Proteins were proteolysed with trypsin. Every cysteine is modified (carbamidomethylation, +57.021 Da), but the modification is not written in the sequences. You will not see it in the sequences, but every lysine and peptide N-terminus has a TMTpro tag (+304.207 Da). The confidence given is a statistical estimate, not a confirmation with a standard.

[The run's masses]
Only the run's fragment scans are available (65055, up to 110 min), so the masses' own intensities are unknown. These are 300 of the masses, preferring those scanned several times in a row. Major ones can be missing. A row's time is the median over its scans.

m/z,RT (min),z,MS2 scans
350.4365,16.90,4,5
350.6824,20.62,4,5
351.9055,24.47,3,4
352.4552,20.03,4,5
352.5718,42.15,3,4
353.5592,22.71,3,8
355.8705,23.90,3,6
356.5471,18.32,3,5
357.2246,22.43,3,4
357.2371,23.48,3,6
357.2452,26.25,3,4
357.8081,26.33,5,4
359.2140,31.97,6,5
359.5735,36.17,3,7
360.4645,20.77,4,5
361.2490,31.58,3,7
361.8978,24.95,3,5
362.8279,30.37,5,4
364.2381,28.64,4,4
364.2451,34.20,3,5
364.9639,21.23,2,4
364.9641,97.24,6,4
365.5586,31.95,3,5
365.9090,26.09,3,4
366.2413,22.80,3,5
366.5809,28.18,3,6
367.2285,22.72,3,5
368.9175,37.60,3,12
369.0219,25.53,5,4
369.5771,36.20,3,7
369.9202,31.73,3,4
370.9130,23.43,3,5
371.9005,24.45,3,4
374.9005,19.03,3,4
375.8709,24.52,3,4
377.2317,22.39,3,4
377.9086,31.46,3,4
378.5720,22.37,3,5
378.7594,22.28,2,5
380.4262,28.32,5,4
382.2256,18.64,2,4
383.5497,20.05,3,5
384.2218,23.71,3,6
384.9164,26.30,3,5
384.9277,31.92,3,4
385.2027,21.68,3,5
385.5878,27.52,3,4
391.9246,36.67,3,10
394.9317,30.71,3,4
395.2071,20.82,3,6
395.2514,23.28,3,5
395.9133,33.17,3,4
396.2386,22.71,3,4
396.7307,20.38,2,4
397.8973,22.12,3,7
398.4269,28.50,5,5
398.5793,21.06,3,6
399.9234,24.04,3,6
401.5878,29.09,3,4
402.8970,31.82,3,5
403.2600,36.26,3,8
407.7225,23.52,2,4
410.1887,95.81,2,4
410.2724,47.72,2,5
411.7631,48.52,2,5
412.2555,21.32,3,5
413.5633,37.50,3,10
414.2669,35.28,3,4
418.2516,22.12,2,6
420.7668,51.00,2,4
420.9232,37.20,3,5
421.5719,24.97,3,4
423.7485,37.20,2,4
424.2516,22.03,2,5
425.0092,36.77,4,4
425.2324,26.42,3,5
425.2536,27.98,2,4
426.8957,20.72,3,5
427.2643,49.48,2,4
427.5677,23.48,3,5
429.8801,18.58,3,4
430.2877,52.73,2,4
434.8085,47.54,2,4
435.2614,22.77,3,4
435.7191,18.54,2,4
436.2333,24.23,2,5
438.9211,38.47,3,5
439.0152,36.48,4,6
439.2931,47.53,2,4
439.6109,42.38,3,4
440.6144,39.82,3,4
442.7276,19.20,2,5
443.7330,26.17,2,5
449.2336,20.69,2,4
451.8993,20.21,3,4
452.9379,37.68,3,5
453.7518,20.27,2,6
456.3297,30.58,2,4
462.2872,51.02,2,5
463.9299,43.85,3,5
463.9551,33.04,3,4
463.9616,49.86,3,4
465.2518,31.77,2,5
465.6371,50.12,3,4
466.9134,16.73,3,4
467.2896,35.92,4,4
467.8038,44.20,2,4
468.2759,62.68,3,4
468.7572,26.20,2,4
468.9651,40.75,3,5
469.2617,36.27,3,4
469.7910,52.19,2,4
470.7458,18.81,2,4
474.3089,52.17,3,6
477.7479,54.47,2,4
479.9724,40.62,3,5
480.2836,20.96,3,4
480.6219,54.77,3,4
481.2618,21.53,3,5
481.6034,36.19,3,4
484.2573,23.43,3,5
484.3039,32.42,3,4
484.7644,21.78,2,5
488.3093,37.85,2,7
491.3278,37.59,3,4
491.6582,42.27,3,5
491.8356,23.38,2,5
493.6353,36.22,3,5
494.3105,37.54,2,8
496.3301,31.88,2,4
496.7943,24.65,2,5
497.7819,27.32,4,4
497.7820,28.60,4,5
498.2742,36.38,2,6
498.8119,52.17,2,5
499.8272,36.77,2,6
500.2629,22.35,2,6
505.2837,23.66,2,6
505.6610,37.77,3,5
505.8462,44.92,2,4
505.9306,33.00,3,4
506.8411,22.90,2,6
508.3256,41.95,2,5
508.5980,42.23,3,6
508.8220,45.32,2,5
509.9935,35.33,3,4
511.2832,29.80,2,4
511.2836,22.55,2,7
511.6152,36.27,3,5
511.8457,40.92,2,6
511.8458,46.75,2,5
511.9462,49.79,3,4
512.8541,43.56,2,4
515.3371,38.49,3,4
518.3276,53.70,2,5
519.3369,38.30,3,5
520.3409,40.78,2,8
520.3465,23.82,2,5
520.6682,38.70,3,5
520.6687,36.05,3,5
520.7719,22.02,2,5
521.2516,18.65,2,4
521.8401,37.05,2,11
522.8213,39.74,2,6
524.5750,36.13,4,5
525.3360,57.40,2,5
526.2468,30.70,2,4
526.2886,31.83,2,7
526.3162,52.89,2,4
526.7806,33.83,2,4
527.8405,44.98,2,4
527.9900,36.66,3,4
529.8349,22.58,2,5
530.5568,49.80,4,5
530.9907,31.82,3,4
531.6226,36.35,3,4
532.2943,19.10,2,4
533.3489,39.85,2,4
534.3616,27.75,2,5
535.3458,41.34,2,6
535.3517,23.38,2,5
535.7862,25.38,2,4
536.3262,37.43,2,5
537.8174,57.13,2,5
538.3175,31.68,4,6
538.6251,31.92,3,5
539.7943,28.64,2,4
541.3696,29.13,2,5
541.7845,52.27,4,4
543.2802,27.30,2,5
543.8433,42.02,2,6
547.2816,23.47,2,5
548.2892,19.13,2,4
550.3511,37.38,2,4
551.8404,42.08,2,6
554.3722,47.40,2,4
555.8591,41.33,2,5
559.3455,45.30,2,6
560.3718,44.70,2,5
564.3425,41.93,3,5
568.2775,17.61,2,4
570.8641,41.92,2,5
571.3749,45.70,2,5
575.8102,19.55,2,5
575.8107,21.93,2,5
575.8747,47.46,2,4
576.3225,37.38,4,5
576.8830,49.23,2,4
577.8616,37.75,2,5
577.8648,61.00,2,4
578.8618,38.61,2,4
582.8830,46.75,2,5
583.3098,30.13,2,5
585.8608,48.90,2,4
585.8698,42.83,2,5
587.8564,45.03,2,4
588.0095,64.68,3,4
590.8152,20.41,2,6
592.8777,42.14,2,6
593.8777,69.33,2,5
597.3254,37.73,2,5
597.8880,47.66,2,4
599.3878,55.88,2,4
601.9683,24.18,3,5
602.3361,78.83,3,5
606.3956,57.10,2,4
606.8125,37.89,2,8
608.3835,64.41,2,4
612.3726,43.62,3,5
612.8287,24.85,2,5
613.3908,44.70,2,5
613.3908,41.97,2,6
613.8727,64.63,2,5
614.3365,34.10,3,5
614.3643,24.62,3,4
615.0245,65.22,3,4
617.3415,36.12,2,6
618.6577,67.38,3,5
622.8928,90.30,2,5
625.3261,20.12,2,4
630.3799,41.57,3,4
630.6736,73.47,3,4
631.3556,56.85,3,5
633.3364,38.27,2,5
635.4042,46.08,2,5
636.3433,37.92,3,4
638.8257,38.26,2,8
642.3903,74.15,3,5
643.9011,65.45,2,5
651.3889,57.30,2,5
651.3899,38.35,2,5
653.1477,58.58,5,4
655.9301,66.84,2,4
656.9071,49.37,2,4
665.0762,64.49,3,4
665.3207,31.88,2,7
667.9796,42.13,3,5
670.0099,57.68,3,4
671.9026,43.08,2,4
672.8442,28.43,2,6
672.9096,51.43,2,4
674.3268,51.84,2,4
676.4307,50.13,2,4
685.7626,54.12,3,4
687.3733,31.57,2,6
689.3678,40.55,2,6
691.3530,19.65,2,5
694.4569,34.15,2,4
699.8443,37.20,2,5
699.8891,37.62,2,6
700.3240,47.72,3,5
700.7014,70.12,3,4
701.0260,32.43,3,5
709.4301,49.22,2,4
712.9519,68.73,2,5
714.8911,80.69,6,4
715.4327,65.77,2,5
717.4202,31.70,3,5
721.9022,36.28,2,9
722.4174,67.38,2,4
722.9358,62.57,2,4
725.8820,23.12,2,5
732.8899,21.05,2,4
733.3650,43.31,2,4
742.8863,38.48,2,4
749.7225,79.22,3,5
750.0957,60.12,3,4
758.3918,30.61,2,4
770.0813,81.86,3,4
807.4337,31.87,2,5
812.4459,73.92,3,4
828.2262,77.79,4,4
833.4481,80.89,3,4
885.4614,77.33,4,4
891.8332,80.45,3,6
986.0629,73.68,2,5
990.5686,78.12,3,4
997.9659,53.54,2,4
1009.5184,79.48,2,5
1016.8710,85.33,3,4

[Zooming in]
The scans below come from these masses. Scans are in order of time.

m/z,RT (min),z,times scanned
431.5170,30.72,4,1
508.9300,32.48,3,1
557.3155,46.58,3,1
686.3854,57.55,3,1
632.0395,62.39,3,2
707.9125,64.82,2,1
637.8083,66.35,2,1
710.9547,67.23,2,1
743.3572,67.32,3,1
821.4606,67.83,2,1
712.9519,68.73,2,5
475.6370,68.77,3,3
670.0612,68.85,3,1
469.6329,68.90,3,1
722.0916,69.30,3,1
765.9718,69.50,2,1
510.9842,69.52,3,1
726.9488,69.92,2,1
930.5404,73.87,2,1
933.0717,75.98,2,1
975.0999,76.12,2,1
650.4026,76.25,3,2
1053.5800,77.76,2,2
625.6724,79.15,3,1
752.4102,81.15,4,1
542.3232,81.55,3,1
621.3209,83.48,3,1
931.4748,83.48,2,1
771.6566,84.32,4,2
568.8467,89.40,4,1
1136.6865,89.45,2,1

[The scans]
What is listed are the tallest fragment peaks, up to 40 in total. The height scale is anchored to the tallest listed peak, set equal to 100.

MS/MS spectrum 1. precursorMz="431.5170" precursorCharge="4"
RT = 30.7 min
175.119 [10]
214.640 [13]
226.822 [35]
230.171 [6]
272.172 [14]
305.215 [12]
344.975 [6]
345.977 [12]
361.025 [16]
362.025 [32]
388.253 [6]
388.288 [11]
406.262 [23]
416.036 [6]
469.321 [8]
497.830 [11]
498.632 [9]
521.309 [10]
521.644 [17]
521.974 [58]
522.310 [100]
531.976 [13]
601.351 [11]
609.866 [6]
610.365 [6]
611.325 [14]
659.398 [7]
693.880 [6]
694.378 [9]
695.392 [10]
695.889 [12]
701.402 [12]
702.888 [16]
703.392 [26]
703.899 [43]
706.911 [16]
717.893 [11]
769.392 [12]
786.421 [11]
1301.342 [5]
Peak assignments: 175.119 y(1) +R | 272.172 y(2) +P | 214.640 y(3)++ +R | 786.421 y(7) | 609.866 y(8)++ +K | 659.398 y(9)++ +V | 406.262 b(1) +T | 469.321 b(3)++ +VK | 497.830 b(4)++ +G | 611.325 y(5)-NH3 | 769.392 y(7)-NH3 | 601.351 y(8)-NH3++ | 305.215 intact tag | 610.365 y(8)++ isotope
Match: TVKGTAERPR [high, 99%]

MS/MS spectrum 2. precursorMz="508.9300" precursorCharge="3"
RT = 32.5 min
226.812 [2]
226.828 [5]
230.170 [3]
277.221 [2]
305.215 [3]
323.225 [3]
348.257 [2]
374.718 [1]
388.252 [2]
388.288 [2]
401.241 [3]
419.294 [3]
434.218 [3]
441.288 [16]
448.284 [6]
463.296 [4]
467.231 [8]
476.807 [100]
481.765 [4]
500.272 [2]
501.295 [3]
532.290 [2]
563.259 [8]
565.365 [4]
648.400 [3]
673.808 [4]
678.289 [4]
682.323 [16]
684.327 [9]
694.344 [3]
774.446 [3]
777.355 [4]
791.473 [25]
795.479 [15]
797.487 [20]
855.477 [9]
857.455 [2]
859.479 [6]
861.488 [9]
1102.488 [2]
Peak assignments: 434.218 y(3) +QMR | 563.259 y(4) +E | 678.289 y(5) +D | 777.355 y(6) +V | 467.231 y(7)++ +R | 374.718 b(4)++ | 481.765 b(6)++ +VD | 1102.488 y(9)-NH3 | 305.215 intact tag
Match: TADRVDEQMR [fairly high, 90%]

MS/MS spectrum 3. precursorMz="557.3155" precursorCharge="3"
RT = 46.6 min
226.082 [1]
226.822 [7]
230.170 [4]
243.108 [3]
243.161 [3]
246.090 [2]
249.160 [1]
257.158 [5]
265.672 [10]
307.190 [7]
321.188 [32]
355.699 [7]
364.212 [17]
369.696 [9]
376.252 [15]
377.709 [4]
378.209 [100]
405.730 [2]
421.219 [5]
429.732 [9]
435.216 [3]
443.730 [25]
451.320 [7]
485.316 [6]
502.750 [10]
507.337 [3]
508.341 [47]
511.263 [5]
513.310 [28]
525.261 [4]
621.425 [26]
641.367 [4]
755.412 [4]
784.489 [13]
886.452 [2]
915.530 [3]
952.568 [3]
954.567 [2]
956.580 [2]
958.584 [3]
Peak assignments: 451.320 y(1) +K | 508.341 y(2) +G | 621.425 y(3) +I | 784.489 y(4) +Y | 915.530 y(5) +M | 376.252 b(1) +A | 513.310 b(2) +H | 257.158 b(2)++ | 641.367 b(3) +Q | 321.188 b(3)++ | 755.412 b(4) +N | 378.209 b(4)++ | 886.452 b(5) +M | 443.730 b(5)++ | 525.261 b(6)++ +Y | 369.696 b(4)-NH3++ | 435.216 b(5)-NH3++ | 485.316 a(2) | 243.108 int(QN) | 246.090 int(NM)
Match: AHQNMYIGK [high, 99%]

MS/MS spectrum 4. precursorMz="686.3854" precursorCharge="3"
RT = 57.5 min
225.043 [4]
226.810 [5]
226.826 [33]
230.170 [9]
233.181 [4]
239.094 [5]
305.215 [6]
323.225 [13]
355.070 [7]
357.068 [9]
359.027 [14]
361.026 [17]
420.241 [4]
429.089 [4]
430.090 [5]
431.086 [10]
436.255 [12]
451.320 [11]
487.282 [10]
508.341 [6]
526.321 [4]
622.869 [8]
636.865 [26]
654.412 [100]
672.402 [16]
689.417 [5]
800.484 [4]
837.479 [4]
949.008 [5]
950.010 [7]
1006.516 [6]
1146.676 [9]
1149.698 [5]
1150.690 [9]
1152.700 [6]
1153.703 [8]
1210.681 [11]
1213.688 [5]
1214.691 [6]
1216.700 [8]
Peak assignments: nothing assigned
Match: unknown

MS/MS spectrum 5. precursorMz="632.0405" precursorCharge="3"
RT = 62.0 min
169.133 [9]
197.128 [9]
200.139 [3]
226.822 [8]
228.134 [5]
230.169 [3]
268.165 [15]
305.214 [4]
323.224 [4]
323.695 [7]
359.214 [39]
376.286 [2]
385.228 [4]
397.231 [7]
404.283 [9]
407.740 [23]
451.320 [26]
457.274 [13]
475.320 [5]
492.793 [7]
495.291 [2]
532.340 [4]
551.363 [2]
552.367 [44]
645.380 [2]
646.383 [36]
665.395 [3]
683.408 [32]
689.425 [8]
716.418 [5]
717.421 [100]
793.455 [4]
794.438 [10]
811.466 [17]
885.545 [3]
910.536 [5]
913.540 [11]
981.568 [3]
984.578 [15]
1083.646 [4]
Peak assignments: 451.320 y(1) +K | 552.367 y(2) +T | 683.408 y(3) +M | 811.466 y(4) +Q | 910.536 y(5) +V | 981.568 y(6) +A | 404.283 b(1) +V | 475.320 b(2) +A | 532.340 b(3) +G | 646.383 b(4) +N | 717.421 b(5) +A | 913.540 b(7) +PV | 984.578 b(8) +A | 1083.646 b(9) +V | 665.395 y(3)-H2O | 793.455 y(4)-H2O | 794.438 y(4)-NH3 | 397.231 y(4)-H2O++ | 376.286 a(1) | 689.425 a(5) | 885.545 a(7) | 169.133 int(PV-CO) | 197.128 int(PV) | 200.139 int(VQ-CO) | 228.134 int(VQ) | 268.165 int(APV) | 495.291 int(PVAVQ) | 305.214 intact tag
Match: VAGNAPVAVQMTK [high, 99%]

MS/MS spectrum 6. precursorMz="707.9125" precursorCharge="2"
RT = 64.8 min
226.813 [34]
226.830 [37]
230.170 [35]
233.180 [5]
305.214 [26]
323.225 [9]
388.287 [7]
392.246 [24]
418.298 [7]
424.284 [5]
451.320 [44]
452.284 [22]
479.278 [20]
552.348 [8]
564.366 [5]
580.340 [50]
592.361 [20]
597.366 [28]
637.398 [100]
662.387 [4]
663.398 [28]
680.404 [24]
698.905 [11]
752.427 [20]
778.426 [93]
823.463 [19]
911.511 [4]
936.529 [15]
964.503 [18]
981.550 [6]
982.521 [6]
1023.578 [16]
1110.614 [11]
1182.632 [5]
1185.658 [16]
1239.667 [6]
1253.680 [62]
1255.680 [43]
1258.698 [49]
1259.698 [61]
Peak assignments: 451.320 y(1) +K | 637.398 y(2) +W | 752.427 y(3) +D | 823.463 y(4) +A | 1023.578 y(6) +SL | 392.246 b(1) +S | 479.278 b(2) +S | 592.361 b(3) +L | 663.398 b(4) +A | 778.426 b(5) +D | 964.503 b(6) +W | 564.366 a(3) | 698.905 parent-H2O++ | 305.214 intact tag
Match: SSLADWK [high, 99%]

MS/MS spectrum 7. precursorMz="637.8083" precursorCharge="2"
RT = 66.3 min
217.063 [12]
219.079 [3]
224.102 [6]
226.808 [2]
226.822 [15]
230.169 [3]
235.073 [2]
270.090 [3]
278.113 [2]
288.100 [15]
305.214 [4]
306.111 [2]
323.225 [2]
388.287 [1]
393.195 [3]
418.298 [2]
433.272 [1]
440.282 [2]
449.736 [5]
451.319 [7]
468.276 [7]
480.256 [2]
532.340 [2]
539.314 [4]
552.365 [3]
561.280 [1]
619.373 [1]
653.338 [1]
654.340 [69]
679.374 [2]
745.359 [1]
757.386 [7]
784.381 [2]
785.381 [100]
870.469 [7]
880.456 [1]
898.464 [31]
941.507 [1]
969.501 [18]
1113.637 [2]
Peak assignments: nothing assigned
Match: unassigned

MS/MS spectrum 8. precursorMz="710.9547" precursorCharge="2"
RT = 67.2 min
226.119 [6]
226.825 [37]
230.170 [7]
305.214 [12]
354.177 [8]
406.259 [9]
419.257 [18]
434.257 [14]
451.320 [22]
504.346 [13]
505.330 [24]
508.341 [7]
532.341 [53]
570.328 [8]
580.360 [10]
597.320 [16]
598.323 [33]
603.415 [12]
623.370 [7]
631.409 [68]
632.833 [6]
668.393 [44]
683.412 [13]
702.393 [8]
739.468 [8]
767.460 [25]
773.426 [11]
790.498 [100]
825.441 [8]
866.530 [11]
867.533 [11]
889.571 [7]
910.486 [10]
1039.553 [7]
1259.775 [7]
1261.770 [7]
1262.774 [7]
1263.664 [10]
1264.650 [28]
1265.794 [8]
Peak assignments: 451.320 y(1) +K | 580.360 y(2) +E | 790.498 y(4) +PL | 889.571 y(5) +V | 419.257 b(1) +N | 532.341 b(2) +L | 631.409 b(3) +V | 504.346 a(2) | 603.415 a(3) | 305.214 intact tag
Match: NLVPLEK [fairly high, 95%]
Probably mixed in: TVYVVPQQHAWIVER, 3+, precursor 710.40. Ions: 505.330 b(2) | 668.393 b(3) | 702.393 y(5) | 767.460 b(4) | 773.426 y(6) | 866.530 b(5) | 910.486 y(7) | 1263.664 y(10)

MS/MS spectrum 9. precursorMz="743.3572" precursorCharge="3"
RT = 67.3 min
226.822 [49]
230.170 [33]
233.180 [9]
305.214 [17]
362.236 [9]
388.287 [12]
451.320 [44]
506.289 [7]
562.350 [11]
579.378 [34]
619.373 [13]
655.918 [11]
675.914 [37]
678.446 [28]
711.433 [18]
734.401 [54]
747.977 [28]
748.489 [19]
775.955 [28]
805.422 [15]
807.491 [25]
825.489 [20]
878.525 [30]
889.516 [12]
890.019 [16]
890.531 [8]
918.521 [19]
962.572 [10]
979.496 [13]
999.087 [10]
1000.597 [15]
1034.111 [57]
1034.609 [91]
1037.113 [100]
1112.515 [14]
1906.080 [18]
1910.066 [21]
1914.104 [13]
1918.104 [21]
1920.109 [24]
Peak assignments: 1112.515 y(9) | 562.350 b(3) +ISG | 979.496 b(6) +WCA | 305.214 intact tag
Match: ISGWCAHAFEQYANNR [low, 60%]
Probably mixed in: GSGIDALKAEVQK, 3+, precursor 743.45. Ions: 451.320 y(1) | 506.289 b(3) | 579.378 y(2) | 619.373 b(4) | 678.446 y(3) | 734.401 b(5) | 807.491 y(4) | 878.525 y(5) | 918.521 b(7)

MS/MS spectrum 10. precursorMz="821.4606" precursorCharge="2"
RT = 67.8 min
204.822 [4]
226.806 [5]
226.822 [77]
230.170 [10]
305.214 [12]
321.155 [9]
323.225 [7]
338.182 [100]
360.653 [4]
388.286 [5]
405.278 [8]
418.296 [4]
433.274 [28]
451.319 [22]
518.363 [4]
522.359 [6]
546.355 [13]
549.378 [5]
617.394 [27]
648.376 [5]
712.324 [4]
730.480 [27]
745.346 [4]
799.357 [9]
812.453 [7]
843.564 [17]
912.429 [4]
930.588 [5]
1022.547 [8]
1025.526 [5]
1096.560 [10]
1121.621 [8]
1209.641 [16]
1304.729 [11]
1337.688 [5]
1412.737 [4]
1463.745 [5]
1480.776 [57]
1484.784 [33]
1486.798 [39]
Peak assignments: 338.182 y(2) +YR | 712.324 y(6) | 799.357 y(7) +S | 912.429 y(8) +I | 1025.526 y(9) +L | 1096.560 y(10) +A | 1209.641 y(11) +L | 433.274 b(1) +Q | 546.355 b(2) +L | 617.394 b(3) +A | 730.480 b(4) +L | 843.564 b(5) +I | 930.588 b(6) +S | 1304.729 b(10) | 321.155 y(2)-NH3 | 405.278 a(1) | 518.363 a(2) | 812.453 parent-H2O++ | 305.214 intact tag
Match: QLALISGTTDYR [high, 99%]

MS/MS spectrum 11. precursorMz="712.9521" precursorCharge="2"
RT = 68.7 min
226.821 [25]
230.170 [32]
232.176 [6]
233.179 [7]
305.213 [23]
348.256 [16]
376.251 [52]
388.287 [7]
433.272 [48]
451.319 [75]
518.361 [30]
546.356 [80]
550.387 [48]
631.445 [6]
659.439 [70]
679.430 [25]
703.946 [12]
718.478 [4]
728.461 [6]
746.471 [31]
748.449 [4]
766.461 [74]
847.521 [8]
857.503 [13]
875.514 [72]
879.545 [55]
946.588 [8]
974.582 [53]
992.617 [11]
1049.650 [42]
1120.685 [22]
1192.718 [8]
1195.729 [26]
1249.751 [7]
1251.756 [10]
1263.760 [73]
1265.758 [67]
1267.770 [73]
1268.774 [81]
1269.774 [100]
Peak assignments: 451.319 y(1) +K | 550.387 y(2) +V | 679.430 y(3) +E | 766.461 y(4) +S | 879.545 y(5) +L | 1049.650 y(7) +GI | 376.251 b(1) +A | 433.272 b(2) +G | 546.356 b(3) +I | 659.439 b(4) +L | 746.471 b(5) +S | 875.514 b(6) +E | 974.582 b(7) +V | 748.449 y(4)-H2O | 728.461 b(5)-H2O | 857.503 b(6)-H2O | 348.256 a(1) | 518.361 a(3) | 631.445 a(4) | 718.478 a(5) | 847.521 a(6) | 946.588 a(7) | 703.946 parent-H2O++ | 305.213 intact tag
Match: AGILSEVK [high, 99%]

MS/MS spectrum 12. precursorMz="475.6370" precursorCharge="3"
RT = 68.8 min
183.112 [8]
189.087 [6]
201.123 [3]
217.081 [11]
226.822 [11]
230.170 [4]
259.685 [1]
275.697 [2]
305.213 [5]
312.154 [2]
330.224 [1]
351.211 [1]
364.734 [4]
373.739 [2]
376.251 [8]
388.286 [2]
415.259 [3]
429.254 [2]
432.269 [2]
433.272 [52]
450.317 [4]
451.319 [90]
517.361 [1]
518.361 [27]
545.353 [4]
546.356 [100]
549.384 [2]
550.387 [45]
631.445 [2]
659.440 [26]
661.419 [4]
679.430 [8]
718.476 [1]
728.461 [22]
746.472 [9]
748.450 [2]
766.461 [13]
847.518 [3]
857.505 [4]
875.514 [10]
Same neutral mass as scan 11, in a different charge state and at about the same time. Recurring here: scan 11's b(3), b(4), b(5), b(6), y(1), y(2), y(3) and y(4).
Peak assignments: 451.319 y(1) +K | 550.387 y(2) +V | 275.697 y(2)++ | 679.430 y(3) +E | 766.461 y(4) +S | 376.251 b(1) +A | 433.272 b(2) +G | 546.356 b(3) +I | 659.440 b(4) +L | 746.472 b(5) +S | 875.514 b(6) +E | 661.419 y(3)-H2O | 748.450 y(4)-H2O | 415.259 b(2)-H2O | 728.461 b(5)-H2O | 857.505 b(6)-H2O | 518.361 a(3) | 631.445 a(4) | 718.476 a(5) | 847.518 a(6) | 183.112 int(LS-H2O) | 189.087 int(SE-CO) | 201.123 int(LS) | 217.081 int(SE) | 305.213 intact tag
Match: AGILSEVK [high, 99%]

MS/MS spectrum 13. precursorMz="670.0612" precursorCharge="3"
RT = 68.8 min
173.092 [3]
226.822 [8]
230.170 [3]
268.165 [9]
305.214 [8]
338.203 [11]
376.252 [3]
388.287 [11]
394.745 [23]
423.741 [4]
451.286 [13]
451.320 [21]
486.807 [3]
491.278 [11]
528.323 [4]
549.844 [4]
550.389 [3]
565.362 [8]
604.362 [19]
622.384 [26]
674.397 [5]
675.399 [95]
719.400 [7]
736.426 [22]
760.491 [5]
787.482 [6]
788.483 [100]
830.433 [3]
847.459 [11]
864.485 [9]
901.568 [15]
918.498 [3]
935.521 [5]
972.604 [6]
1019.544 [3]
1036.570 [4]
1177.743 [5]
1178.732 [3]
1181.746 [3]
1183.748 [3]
Peak assignments: 451.320 y(1) +K | 565.362 y(2) +N | 622.384 y(3) +G | 736.426 y(4) +N | 864.485 y(5) +Q | 935.521 y(6) +A | 1036.570 y(7) +T | 376.252 b(1) +A | 491.278 b(2) +D | 604.362 b(3) +I | 675.399 b(4) +A | 788.483 b(5) +I | 901.568 b(6) +I | 972.604 b(7) +A | 719.400 y(4)-NH3 | 847.459 y(5)-NH3 | 918.498 y(6)-NH3 | 1019.544 y(7)-NH3 | 760.491 a(5) | 173.092 int(AT) | 305.214 intact tag
Match: ADIAIIATAQNGNK [high, 99%]

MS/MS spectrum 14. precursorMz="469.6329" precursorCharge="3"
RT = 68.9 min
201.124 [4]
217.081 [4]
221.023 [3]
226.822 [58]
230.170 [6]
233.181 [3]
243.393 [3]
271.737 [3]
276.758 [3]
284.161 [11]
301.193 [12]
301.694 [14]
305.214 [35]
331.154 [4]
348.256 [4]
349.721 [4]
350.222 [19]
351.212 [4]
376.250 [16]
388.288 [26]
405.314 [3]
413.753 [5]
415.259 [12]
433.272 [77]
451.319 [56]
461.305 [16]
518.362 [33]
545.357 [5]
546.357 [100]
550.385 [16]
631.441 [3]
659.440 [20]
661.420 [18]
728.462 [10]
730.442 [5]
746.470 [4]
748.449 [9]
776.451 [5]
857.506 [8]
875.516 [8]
Against scan 12, this peptide measures about 18.01 Da lighter. Recurring here: scan 12's b(1), b(2), b(3), b(4), b(5), y(1) and y(2). Moved by the same mass: scan 12's b(6) to 857.506, y(3) to 661.420, y(4) to 748.449.
Peak assignments: 451.319 y(1) +K | 550.385 y(2) +V | 661.420 y(3) +E[Dehydrated] | 748.449 y(4) +S | 376.250 b(1) +A | 433.272 b(2) +G | 546.357 b(3) +I | 659.440 b(4) +L | 746.470 b(5) +S | 857.506 b(6) +E[Dehydrated] | 730.442 y(4)-H2O | 415.259 b(2)-H2O | 728.462 b(5)-H2O | 348.256 a(1) | 518.362 a(3) | 631.441 a(4) | 201.124 int(LS) | 305.214 intact tag
Match: AGILSE[Dehydrated]VK [medium, 80%] or AGILS[Dehydrated]EVK [very low, 10%]
These differ only in where the modification sits.

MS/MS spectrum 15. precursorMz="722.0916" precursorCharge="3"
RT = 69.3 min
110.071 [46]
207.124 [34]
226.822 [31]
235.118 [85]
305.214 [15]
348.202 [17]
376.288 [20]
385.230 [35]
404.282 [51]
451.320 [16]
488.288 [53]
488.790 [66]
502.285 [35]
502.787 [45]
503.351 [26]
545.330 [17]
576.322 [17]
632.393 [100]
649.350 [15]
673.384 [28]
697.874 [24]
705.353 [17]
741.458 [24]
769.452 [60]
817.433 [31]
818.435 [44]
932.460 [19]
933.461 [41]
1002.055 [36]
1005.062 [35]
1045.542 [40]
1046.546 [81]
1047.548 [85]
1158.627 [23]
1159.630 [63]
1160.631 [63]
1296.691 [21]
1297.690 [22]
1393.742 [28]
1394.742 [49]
Peak assignments: 451.320 y(1) +K | 404.282 b(1) +V | 576.322 b(3) +GD | 817.433 b(5)-H2O | 376.288 a(1) | 305.214 intact tag
Match: VGDQMEAFVKK [fairly high, 90%]
Probably mixed in: VVEHPHILDIAQQAMR, 3+, precursor 721.07. Ions: 503.351 b(2) | 632.393 b(3) | 769.452 b(4) | 932.460 y(8) | 1045.542 y(9) | 1158.627 y(10)

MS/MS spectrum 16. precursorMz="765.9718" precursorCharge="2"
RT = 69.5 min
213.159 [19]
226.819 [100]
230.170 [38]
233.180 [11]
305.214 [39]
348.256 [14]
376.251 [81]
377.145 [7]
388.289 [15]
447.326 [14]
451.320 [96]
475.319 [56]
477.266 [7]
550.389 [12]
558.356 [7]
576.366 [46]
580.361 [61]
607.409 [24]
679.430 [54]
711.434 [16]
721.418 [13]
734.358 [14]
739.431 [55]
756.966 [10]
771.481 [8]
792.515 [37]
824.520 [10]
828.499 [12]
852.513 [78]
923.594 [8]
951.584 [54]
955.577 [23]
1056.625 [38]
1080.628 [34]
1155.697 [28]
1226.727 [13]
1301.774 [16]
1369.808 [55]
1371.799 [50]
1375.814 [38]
Peak assignments: 451.320 y(1) +K | 580.361 y(2) +E | 679.430 y(3) +V | 792.515 y(4) +L | 955.577 y(5) +Y | 1056.625 y(6) +T | 1155.697 y(7) +V | 376.251 b(1) +A | 475.319 b(2) +V | 576.366 b(3) +T | 739.431 b(4) +Y | 852.513 b(5) +L | 951.584 b(6) +V | 1080.628 b(7) +E | 558.356 b(3)-H2O | 721.418 b(4)-H2O | 348.256 a(1) | 447.326 a(2) | 711.434 a(4) | 824.520 a(5) | 923.594 a(6) | 756.966 parent-H2O++ | 213.159 int(LV) | 305.214 intact tag
Match: AVTYLVEK [high, 99%]

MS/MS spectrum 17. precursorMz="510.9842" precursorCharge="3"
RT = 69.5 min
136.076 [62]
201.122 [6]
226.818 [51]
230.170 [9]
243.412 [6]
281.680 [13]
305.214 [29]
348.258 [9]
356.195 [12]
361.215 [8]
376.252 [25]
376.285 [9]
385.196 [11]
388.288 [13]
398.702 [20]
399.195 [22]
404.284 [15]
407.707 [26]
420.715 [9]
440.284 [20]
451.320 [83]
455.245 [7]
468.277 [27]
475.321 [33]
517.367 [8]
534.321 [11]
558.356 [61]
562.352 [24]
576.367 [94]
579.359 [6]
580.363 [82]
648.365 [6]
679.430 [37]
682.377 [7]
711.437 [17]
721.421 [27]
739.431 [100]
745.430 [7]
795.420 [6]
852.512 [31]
The same neutral mass as scan 16, at another charge and at about the same time. Shared peaks include scan 16's b(1), b(2), b(3), b(4), b(5), y(1), y(2) and y(3).
Peak assignments: 451.320 y(1) +K | 580.363 y(2) +E | 679.430 y(3) +V | 376.252 b(1) +A | 475.321 b(2) +V | 576.367 b(3) +T | 739.431 b(4) +Y | 852.512 b(5) +L | 562.352 y(2)-H2O | 281.680 y(2)-H2O++ | 558.356 b(3)-H2O | 721.421 b(4)-H2O | 348.258 a(1) | 711.437 a(4) | 201.122 int(VT) | 136.076 imm Y | 305.214 intact tag
Match: AVTYLVEK [high, 99%]

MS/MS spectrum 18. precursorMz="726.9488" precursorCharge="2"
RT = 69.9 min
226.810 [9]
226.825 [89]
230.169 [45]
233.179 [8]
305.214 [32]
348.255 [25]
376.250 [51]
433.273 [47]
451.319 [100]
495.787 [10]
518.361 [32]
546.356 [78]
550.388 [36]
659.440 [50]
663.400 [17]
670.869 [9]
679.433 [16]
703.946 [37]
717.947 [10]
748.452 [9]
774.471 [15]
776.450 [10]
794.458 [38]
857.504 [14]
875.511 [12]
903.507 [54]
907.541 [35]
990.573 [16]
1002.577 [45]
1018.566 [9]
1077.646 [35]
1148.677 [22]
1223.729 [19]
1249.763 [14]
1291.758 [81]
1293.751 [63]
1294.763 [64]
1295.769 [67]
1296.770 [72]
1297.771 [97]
Against scan 11, the neutral mass is about 27.99 Da heavier. Recurring here: that scan's b(1), b(2), b(3), b(4), y(1), y(2) and y(3). Shifted by that mass: that scan's b(5) to 774.471, b(6) to 903.507, b(7) to 1002.577, y(4) to 794.458, y(5) to 907.541.
Peak assignments: 451.319 y(1) +K | 550.388 y(2) +V | 679.433 y(3) +E | 794.458 y(4) +S[Formyl] | 907.541 y(5) +L | 1077.646 y(7) +GI | 376.250 b(1) +A | 433.273 b(2) +G | 546.356 b(3) +I | 659.440 b(4) +L | 774.471 b(5) +S[Formyl] | 903.507 b(6) +E | 1002.577 b(7) +V | 776.450 y(4)-H2O | 348.255 a(1) | 518.361 a(3) | 875.511 a(6) | 717.947 parent-H2O++ | 305.214 intact tag
Match: AGILS[Formyl]EVK [fairly high, 90%]

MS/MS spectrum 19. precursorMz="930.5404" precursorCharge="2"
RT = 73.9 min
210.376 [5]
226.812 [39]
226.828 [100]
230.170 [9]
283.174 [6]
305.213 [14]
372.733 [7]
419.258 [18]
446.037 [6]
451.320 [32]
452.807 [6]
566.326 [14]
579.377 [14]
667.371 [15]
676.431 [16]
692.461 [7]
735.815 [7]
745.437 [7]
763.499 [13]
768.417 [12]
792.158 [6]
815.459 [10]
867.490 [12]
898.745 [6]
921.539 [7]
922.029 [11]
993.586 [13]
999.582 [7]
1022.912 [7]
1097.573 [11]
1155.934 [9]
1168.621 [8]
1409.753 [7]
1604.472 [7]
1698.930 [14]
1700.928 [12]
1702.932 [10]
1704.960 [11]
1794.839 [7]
Peak assignments: 451.320 y(1) +K | 579.377 y(2) +Q | 692.461 y(3) +L | 763.499 y(4) +A | 993.586 y(6) +TE | 419.258 b(1) +N | 566.326 b(2) +F | 667.371 b(3) +T | 768.417 b(4) +T | 867.490 b(5) +V | 1097.573 b(7) +TE | 1168.621 b(8) +A | 1409.753 b(10) +LQ | 921.539 parent-H2O++ | 922.029 parent-NH3++ | 305.213 intact tag
Match: NFTTVTEALQK [high, 99%]

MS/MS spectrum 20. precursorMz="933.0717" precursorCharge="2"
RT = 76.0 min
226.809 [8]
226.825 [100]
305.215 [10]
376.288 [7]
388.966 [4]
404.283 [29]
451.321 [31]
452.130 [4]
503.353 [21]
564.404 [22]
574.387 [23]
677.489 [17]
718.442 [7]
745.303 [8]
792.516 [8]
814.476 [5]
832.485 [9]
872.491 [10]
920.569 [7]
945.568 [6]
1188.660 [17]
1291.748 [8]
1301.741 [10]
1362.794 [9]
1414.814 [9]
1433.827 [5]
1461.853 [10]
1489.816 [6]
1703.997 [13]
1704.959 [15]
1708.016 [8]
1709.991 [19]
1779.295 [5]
Peak assignments: 451.321 y(1) +K | 564.404 y(2) +I | 677.489 y(3) +I | 792.516 y(4) +D | 920.569 y(5) +Q | 1291.748 y(9) | 1362.794 y(10) +A | 1461.853 y(11) +V | 404.283 b(1) +V | 503.353 b(2) +V | 574.387 b(3) +A | 718.442 b(5) +GS | 832.485 b(6) +N | 945.568 b(7) +L | 1188.660 b(9) +QD | 1301.741 b(10) +I | 1414.814 b(11) +I | 814.476 b(6)-H2O | 376.288 a(1) | 305.215 intact tag
Match: VVAGSNLQDIIK [high, 99%]

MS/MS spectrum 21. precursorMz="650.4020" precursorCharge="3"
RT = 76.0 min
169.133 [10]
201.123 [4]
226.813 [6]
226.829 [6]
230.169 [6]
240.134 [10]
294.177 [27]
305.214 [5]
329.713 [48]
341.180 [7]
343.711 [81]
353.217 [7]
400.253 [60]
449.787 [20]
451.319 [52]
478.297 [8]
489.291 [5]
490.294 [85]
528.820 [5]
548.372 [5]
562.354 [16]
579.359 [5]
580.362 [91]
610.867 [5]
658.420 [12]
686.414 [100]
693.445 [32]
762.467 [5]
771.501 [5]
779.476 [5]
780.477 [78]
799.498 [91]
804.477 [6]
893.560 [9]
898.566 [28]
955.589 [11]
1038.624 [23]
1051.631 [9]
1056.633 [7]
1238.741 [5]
Peak assignments: 451.319 y(1) +K | 580.362 y(2) +E | 693.445 y(3) +I | 780.477 y(4) +S | 893.560 y(5) +I | 1051.631 y(7) +GT | 490.294 b(2) +GQ | 686.414 b(4) +PV | 799.498 b(5) +L | 898.566 b(6) +V | 955.589 b(7) +G | 1056.633 b(8) +T | 562.354 y(2)-H2O | 762.467 y(4)-H2O | 489.291 y(6)-NH3++ | 1038.624 b(8)-H2O | 1238.741 b(10)-H2O | 658.420 a(4) | 771.501 a(5) | 201.123 int(IS) | 305.214 intact tag
Match: GQPVLVGTISIEK [high, 99%]

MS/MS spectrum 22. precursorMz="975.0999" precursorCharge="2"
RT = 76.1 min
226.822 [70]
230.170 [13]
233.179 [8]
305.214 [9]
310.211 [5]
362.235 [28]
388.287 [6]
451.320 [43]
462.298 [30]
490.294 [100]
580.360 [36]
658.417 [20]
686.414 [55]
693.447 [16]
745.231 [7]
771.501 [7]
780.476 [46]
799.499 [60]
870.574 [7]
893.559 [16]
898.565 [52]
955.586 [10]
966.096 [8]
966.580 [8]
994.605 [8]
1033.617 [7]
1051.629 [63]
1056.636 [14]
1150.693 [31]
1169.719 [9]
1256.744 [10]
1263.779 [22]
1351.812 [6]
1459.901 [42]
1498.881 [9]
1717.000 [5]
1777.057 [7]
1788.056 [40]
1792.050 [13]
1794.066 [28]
The same neutral mass as scan 21, in a different charge state and at about the same time. The peaks in common include scan 21's b(7), b(8), y(1), y(2), y(3), y(4), y(5) and y(7).
Peak assignments: 451.320 y(1) +K | 580.360 y(2) +E | 693.447 y(3) +I | 780.476 y(4) +S | 893.559 y(5) +I | 994.605 y(6) +T | 1051.629 y(7) +G | 1150.693 y(8) +V | 1263.779 y(9) +L | 1459.901 y(11) +PV | 362.235 b(1) +G | 490.294 b(2) +Q | 686.414 b(4) +PV | 799.499 b(5) +L | 898.565 b(6) +V | 955.586 b(7) +G | 1056.636 b(8) +T | 1169.719 b(9) +I | 1256.744 b(10) +S | 1498.881 b(12) +IE | 1033.617 y(7)-H2O | 1351.812 b(11)-H2O | 462.298 a(2) | 658.417 a(4) | 771.501 a(5) | 870.574 a(6) | 966.096 parent-H2O++ | 966.580 parent-NH3++ | 310.211 int(PVL) | 305.214 intact tag
Match: GQPVLVGTISIEK [high, 99%]

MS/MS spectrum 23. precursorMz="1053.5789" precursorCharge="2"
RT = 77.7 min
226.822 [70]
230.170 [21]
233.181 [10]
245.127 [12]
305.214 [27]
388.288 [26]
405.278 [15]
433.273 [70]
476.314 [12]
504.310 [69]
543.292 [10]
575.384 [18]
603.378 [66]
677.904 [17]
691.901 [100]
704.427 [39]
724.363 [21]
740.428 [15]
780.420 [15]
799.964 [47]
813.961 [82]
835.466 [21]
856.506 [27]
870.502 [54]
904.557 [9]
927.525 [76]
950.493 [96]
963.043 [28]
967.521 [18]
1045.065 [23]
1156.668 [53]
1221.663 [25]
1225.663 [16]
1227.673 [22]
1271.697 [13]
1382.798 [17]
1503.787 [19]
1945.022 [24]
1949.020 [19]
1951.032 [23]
Peak assignments: 724.363 y(6) | 1156.668 y(7) +K | 1271.697 y(8) +D | 1503.787 y(10) +TM | 433.273 b(1) +Q | 504.310 b(2) +A | 603.378 b(3) +V | 704.427 b(4) +T | 835.466 b(5) +M | 950.493 b(6) +D | 1382.798 b(7) +K | 691.901 b(7)++ | 740.428 b(8)++ +P | 813.961 b(9)++ +F | 870.502 b(10)++ +L | 927.525 b(11)++ +N | 963.043 b(12)++ +A | 405.278 a(1) | 476.314 a(2) | 575.384 a(3) | 1045.065 parent-NH3++ | 245.127 int(PF) | 543.292 int(PFLNA) | 780.420 int(TMDK) | 305.214 intact tag
Match: QAVTMDKPFLNAY [high, 99%]

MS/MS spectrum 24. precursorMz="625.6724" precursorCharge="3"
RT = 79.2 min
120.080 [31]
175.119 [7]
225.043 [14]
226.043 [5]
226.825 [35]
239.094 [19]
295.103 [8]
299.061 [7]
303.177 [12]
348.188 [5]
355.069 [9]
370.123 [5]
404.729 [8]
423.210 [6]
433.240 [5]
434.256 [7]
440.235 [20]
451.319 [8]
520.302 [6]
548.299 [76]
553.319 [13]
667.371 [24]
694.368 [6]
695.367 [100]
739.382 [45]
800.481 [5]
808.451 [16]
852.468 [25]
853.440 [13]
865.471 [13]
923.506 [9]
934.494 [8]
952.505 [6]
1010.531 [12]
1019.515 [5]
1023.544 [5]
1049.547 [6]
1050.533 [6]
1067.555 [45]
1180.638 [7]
Peak assignments: 175.119 y(1) +R | 303.177 y(2) +Q | 440.235 y(3) +H | 553.319 y(4) +I | 739.382 y(6) +DA | 852.468 y(7) +L | 923.506 y(8) +A | 1010.531 y(9) +S | 1067.555 y(10) +G | 1180.638 y(11) +L | 434.256 b(1) +E | 548.299 b(2) +N | 695.367 b(3) +F | 808.451 b(4) +L | 865.471 b(5) +G | 952.505 b(6) +S | 1023.544 b(7) +A | 423.210 y(3)-NH3 | 1049.547 y(10)-H2O | 1050.533 y(10)-NH3 | 934.494 b(6)-H2O | 520.302 a(2) | 667.371 a(3) | 120.080 imm F
Match: ENFLGSALDAIHQR [high, 99%]

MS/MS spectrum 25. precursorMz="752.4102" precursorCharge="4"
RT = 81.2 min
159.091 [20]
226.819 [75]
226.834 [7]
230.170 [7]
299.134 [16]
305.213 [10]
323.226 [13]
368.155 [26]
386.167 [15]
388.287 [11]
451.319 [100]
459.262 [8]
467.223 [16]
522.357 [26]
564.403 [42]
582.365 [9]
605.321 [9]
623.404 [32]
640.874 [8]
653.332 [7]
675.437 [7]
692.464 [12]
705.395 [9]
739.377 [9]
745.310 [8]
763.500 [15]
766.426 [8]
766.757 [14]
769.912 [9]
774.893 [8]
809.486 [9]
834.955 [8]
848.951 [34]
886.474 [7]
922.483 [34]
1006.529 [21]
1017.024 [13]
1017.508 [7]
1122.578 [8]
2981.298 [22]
Peak assignments: 451.319 y(1) +K | 522.357 y(2) +A | 623.404 y(3) +T | 809.486 y(4) +W | 605.321 b(3) +DNA | 640.874 b(7)++ | 705.395 b(8)++ +E | 769.912 b(9)++ +E | 848.951 b(11)++ +SA | 922.483 b(12)++ +F | 1006.529 b(14)++ +PA | 159.091 imm W | 305.213 intact tag
Match: DNAVGSKEESAFPAWWTAK [high, 99%]

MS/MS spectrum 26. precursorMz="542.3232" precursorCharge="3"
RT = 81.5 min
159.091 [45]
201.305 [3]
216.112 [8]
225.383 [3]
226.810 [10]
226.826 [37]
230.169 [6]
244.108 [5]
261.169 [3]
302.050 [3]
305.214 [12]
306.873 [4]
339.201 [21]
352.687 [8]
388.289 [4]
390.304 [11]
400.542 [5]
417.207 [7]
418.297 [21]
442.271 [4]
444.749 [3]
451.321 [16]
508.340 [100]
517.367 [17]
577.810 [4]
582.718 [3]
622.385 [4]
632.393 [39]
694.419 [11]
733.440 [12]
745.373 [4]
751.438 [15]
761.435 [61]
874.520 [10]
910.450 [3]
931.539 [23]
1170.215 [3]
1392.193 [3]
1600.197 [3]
Peak assignments: 451.321 y(1) +K | 508.340 y(2) +G | 694.419 y(3) +W | 751.438 y(4) +G | 418.297 b(1) +I | 517.367 b(2) +V | 632.393 b(3) +D | 761.435 b(4) +E | 874.520 b(5) +L | 931.539 b(6) +G | 339.201 y(3)-NH3++ | 390.304 a(1) | 733.440 a(4) | 216.112 int(GW-CO) | 244.108 int(GW) | 159.091 imm W | 305.214 intact tag
Match: IVDELGWGK [high, 99%]

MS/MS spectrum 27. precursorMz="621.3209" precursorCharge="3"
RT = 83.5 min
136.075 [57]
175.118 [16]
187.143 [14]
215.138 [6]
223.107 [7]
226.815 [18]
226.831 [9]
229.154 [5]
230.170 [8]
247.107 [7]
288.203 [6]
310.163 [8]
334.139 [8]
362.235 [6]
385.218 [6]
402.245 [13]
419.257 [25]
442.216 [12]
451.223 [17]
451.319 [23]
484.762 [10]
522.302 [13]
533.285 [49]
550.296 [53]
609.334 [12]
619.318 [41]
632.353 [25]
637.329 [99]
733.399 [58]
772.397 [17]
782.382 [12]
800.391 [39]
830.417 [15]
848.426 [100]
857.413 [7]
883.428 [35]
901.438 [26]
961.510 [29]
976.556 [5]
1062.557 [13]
Peak assignments: 175.118 y(1) +R | 288.203 y(2) +L | 402.245 y(3) +N | 533.285 y(4) +M | 632.353 y(5) +V | 733.399 y(6) +T | 848.426 y(7) +D | 961.510 y(8) +I | 1062.557 y(9) +T | 362.235 b(1) +G | 419.257 b(2) +G | 550.296 b(3) +M | 637.329 b(4) +S | 800.391 b(5) +Y | 901.438 b(6) +T | 385.218 y(3)-NH3 | 830.417 y(7)-H2O | 619.318 b(4)-H2O | 782.382 b(5)-H2O | 883.428 b(6)-H2O | 522.302 a(3) | 609.334 a(4) | 772.397 a(5) | 187.143 int(TI-CO) | 215.138 int(TI) | 136.075 imm Y
Match: GGMSYTIDTVMNLR [high, 99%]

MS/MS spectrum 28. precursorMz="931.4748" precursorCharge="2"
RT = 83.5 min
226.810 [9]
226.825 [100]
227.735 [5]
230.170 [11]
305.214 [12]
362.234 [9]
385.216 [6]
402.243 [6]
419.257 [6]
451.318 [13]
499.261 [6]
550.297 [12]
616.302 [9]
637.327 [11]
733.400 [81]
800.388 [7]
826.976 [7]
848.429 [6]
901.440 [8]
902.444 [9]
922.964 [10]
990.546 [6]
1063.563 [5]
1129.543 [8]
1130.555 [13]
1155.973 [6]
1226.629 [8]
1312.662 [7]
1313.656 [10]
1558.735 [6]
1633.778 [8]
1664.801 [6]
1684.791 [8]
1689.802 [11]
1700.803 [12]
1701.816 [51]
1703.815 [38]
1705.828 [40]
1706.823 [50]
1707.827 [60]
The same neutral mass as scan 27, in a different charge state and at about the same time. Shared peaks include that scan's b(2), b(3), b(4), b(5), b(6), y(3), y(6) and y(7).
Peak assignments: 402.243 y(3) +NLR | 733.400 y(6) +TVM | 848.429 y(7) +D | 1312.662 y(11) | 362.234 b(1) +G | 419.257 b(2) +G | 550.297 b(3) +M | 637.327 b(4) +S | 800.388 b(5) +Y | 901.440 b(6) +T | 1129.543 b(8) +ID | 385.216 y(3)-NH3 | 922.964 parent-NH3++ | 305.214 intact tag | 902.444 b(6) isotope | 1313.656 y(11) isotope
Match: GGMSYTIDTVMNLR [high, 99%]

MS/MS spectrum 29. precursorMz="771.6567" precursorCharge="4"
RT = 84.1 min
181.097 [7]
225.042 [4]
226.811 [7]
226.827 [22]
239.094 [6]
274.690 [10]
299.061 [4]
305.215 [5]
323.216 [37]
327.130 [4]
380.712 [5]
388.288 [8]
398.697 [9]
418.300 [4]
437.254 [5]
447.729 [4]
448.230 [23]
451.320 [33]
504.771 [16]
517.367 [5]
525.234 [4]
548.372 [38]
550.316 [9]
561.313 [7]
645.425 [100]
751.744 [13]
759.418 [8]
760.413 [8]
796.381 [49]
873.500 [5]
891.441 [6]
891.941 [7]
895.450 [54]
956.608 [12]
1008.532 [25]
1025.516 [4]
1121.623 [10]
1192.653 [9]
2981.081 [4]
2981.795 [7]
Peak assignments: 451.320 y(1) +K | 548.372 y(2) +P | 274.690 y(2)++ | 645.425 y(3) +P | 323.216 y(3)++ | 956.608 y(6) +PTL | 550.316 b(3) +SGT | 796.381 b(5) +MD | 895.450 b(6) +V | 1008.532 b(7) +I | 1121.623 b(8) +L | 1192.653 b(9) +A | 305.215 intact tag
Match: SGTMDVILAGGTENMSQMPTLPPK [fairly high, 90%]

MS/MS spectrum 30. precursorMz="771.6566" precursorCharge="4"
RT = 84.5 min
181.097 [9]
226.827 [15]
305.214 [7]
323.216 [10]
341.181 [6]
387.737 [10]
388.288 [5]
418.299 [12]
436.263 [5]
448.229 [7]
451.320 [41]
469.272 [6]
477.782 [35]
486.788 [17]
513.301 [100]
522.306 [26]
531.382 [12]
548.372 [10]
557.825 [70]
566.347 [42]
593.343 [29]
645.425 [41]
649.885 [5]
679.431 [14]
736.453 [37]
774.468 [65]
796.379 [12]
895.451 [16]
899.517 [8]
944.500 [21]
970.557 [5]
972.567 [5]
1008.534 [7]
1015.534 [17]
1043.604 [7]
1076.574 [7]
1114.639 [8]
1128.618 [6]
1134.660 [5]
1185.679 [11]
Same precursor as scan 29 and at about the same time. Recurring here: that scan's b(5), b(6), b(7), y(1), y(2), y(3) and y(3)++.
Peak assignments: 451.320 y(1) +K | 548.372 y(2) +P | 645.425 y(3) +P | 323.216 y(3)++ | 796.379 b(5) | 895.451 b(6) +V | 1008.534 b(7) +I | 305.214 intact tag
Match: SGTMDVILAGGTENMSQMPTLPPK [fairly high, 90%]

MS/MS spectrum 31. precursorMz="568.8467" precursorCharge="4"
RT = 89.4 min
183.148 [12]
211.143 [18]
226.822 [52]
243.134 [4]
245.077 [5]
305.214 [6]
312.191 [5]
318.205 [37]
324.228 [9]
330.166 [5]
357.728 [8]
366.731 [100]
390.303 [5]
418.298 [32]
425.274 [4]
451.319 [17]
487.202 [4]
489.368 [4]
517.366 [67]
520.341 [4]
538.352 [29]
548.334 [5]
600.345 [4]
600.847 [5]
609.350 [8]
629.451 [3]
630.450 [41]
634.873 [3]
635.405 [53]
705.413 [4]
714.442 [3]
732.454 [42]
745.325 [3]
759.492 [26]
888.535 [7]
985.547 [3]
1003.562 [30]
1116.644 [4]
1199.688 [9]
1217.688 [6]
Peak assignments: 451.319 y(1) +K | 538.352 y(2) +S | 635.405 y(3) +P | 318.205 y(3)++ | 732.454 y(4) +P | 366.731 y(4)++ | 418.298 b(1) +L | 517.366 b(2) +V | 630.450 b(3) +L | 759.492 b(4) +E | 888.535 b(5) +E | 1003.562 b(6) +D | 1116.644 b(7) +L | 1217.688 b(8) +T | 520.341 y(2)-H2O | 714.442 y(4)-H2O | 357.728 y(4)-H2O++ | 985.547 b(6)-H2O | 1199.688 b(8)-H2O | 390.303 a(1) | 489.368 a(2) | 183.148 int(PL-CO) | 211.143 int(PL) | 243.134 int(LE) | 245.077 int(ED) | 312.191 int(LTP) | 324.228 int(PLL) | 330.166 int(DLT) | 425.274 int(LTPL) | 487.202 int(LEED) | 305.214 intact tag
Match: LVLEEDLTPLLPPSK [high, 99%]

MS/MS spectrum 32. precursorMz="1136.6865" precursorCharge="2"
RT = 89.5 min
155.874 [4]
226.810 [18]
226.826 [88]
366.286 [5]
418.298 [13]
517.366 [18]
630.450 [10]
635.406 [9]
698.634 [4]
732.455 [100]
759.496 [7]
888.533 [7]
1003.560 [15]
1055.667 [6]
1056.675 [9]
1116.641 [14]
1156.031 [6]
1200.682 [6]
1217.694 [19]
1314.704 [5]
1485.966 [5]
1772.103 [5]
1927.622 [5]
The same neutral mass as scan 31, at another charge and at about the same time. Recurring here: scan 31's b(3), b(4), b(5), b(6), b(7), b(8), y(3) and y(4).
Peak assignments: 635.406 y(3) +PSK | 732.455 y(4) +P | 1055.667 y(7) +PLL | 418.298 b(1) +L | 517.366 b(2) +V | 630.450 b(3) +L | 759.496 b(4) +E | 888.533 b(5) +E | 1003.560 b(6) +D | 1116.641 b(7) +L | 1217.694 b(8) +T
Match: LVLEEDLTPLLPPSK [high, 99%]

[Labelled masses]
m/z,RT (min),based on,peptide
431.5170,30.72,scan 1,TVKGTAERPR
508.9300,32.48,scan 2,TADRVDEQMR
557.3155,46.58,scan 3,AHQNMYIGK
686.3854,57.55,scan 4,unknown
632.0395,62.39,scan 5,VAGNAPVAVQMTK
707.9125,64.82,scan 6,SSLADWK
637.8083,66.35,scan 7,unknown
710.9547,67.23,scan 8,NLVPLEK
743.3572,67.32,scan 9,ISGWCAHAFEQYANNR (uncertain)
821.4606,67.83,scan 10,QLALISGTTDYR
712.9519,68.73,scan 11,AGILSEVK
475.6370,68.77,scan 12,AGILSEVK
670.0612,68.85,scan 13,ADIAIIATAQNGNK
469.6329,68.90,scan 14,AGILSE[Dehydrated]VK (site uncertain)
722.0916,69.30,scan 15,VGDQMEAFVKK
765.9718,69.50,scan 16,AVTYLVEK
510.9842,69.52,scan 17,AVTYLVEK
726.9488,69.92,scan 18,AGILS[Formyl]EVK
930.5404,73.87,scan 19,NFTTVTEALQK
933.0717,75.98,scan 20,VVAGSNLQDIIK
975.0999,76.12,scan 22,GQPVLVGTISIEK
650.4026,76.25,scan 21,GQPVLVGTISIEK
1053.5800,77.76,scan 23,QAVTMDKPFLNAY
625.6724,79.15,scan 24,ENFLGSALDAIHQR
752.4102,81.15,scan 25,DNAVGSKEESAFPAWWTAK
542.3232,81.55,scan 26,IVDELGWGK
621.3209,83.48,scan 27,GGMSYTIDTVMNLR
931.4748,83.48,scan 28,GGMSYTIDTVMNLR
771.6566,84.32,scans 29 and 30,SGTMDVILAGGTENMSQMPTLPPK
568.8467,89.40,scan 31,LVLEEDLTPLLPPSK
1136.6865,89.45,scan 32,LVLEEDLTPLLPPSK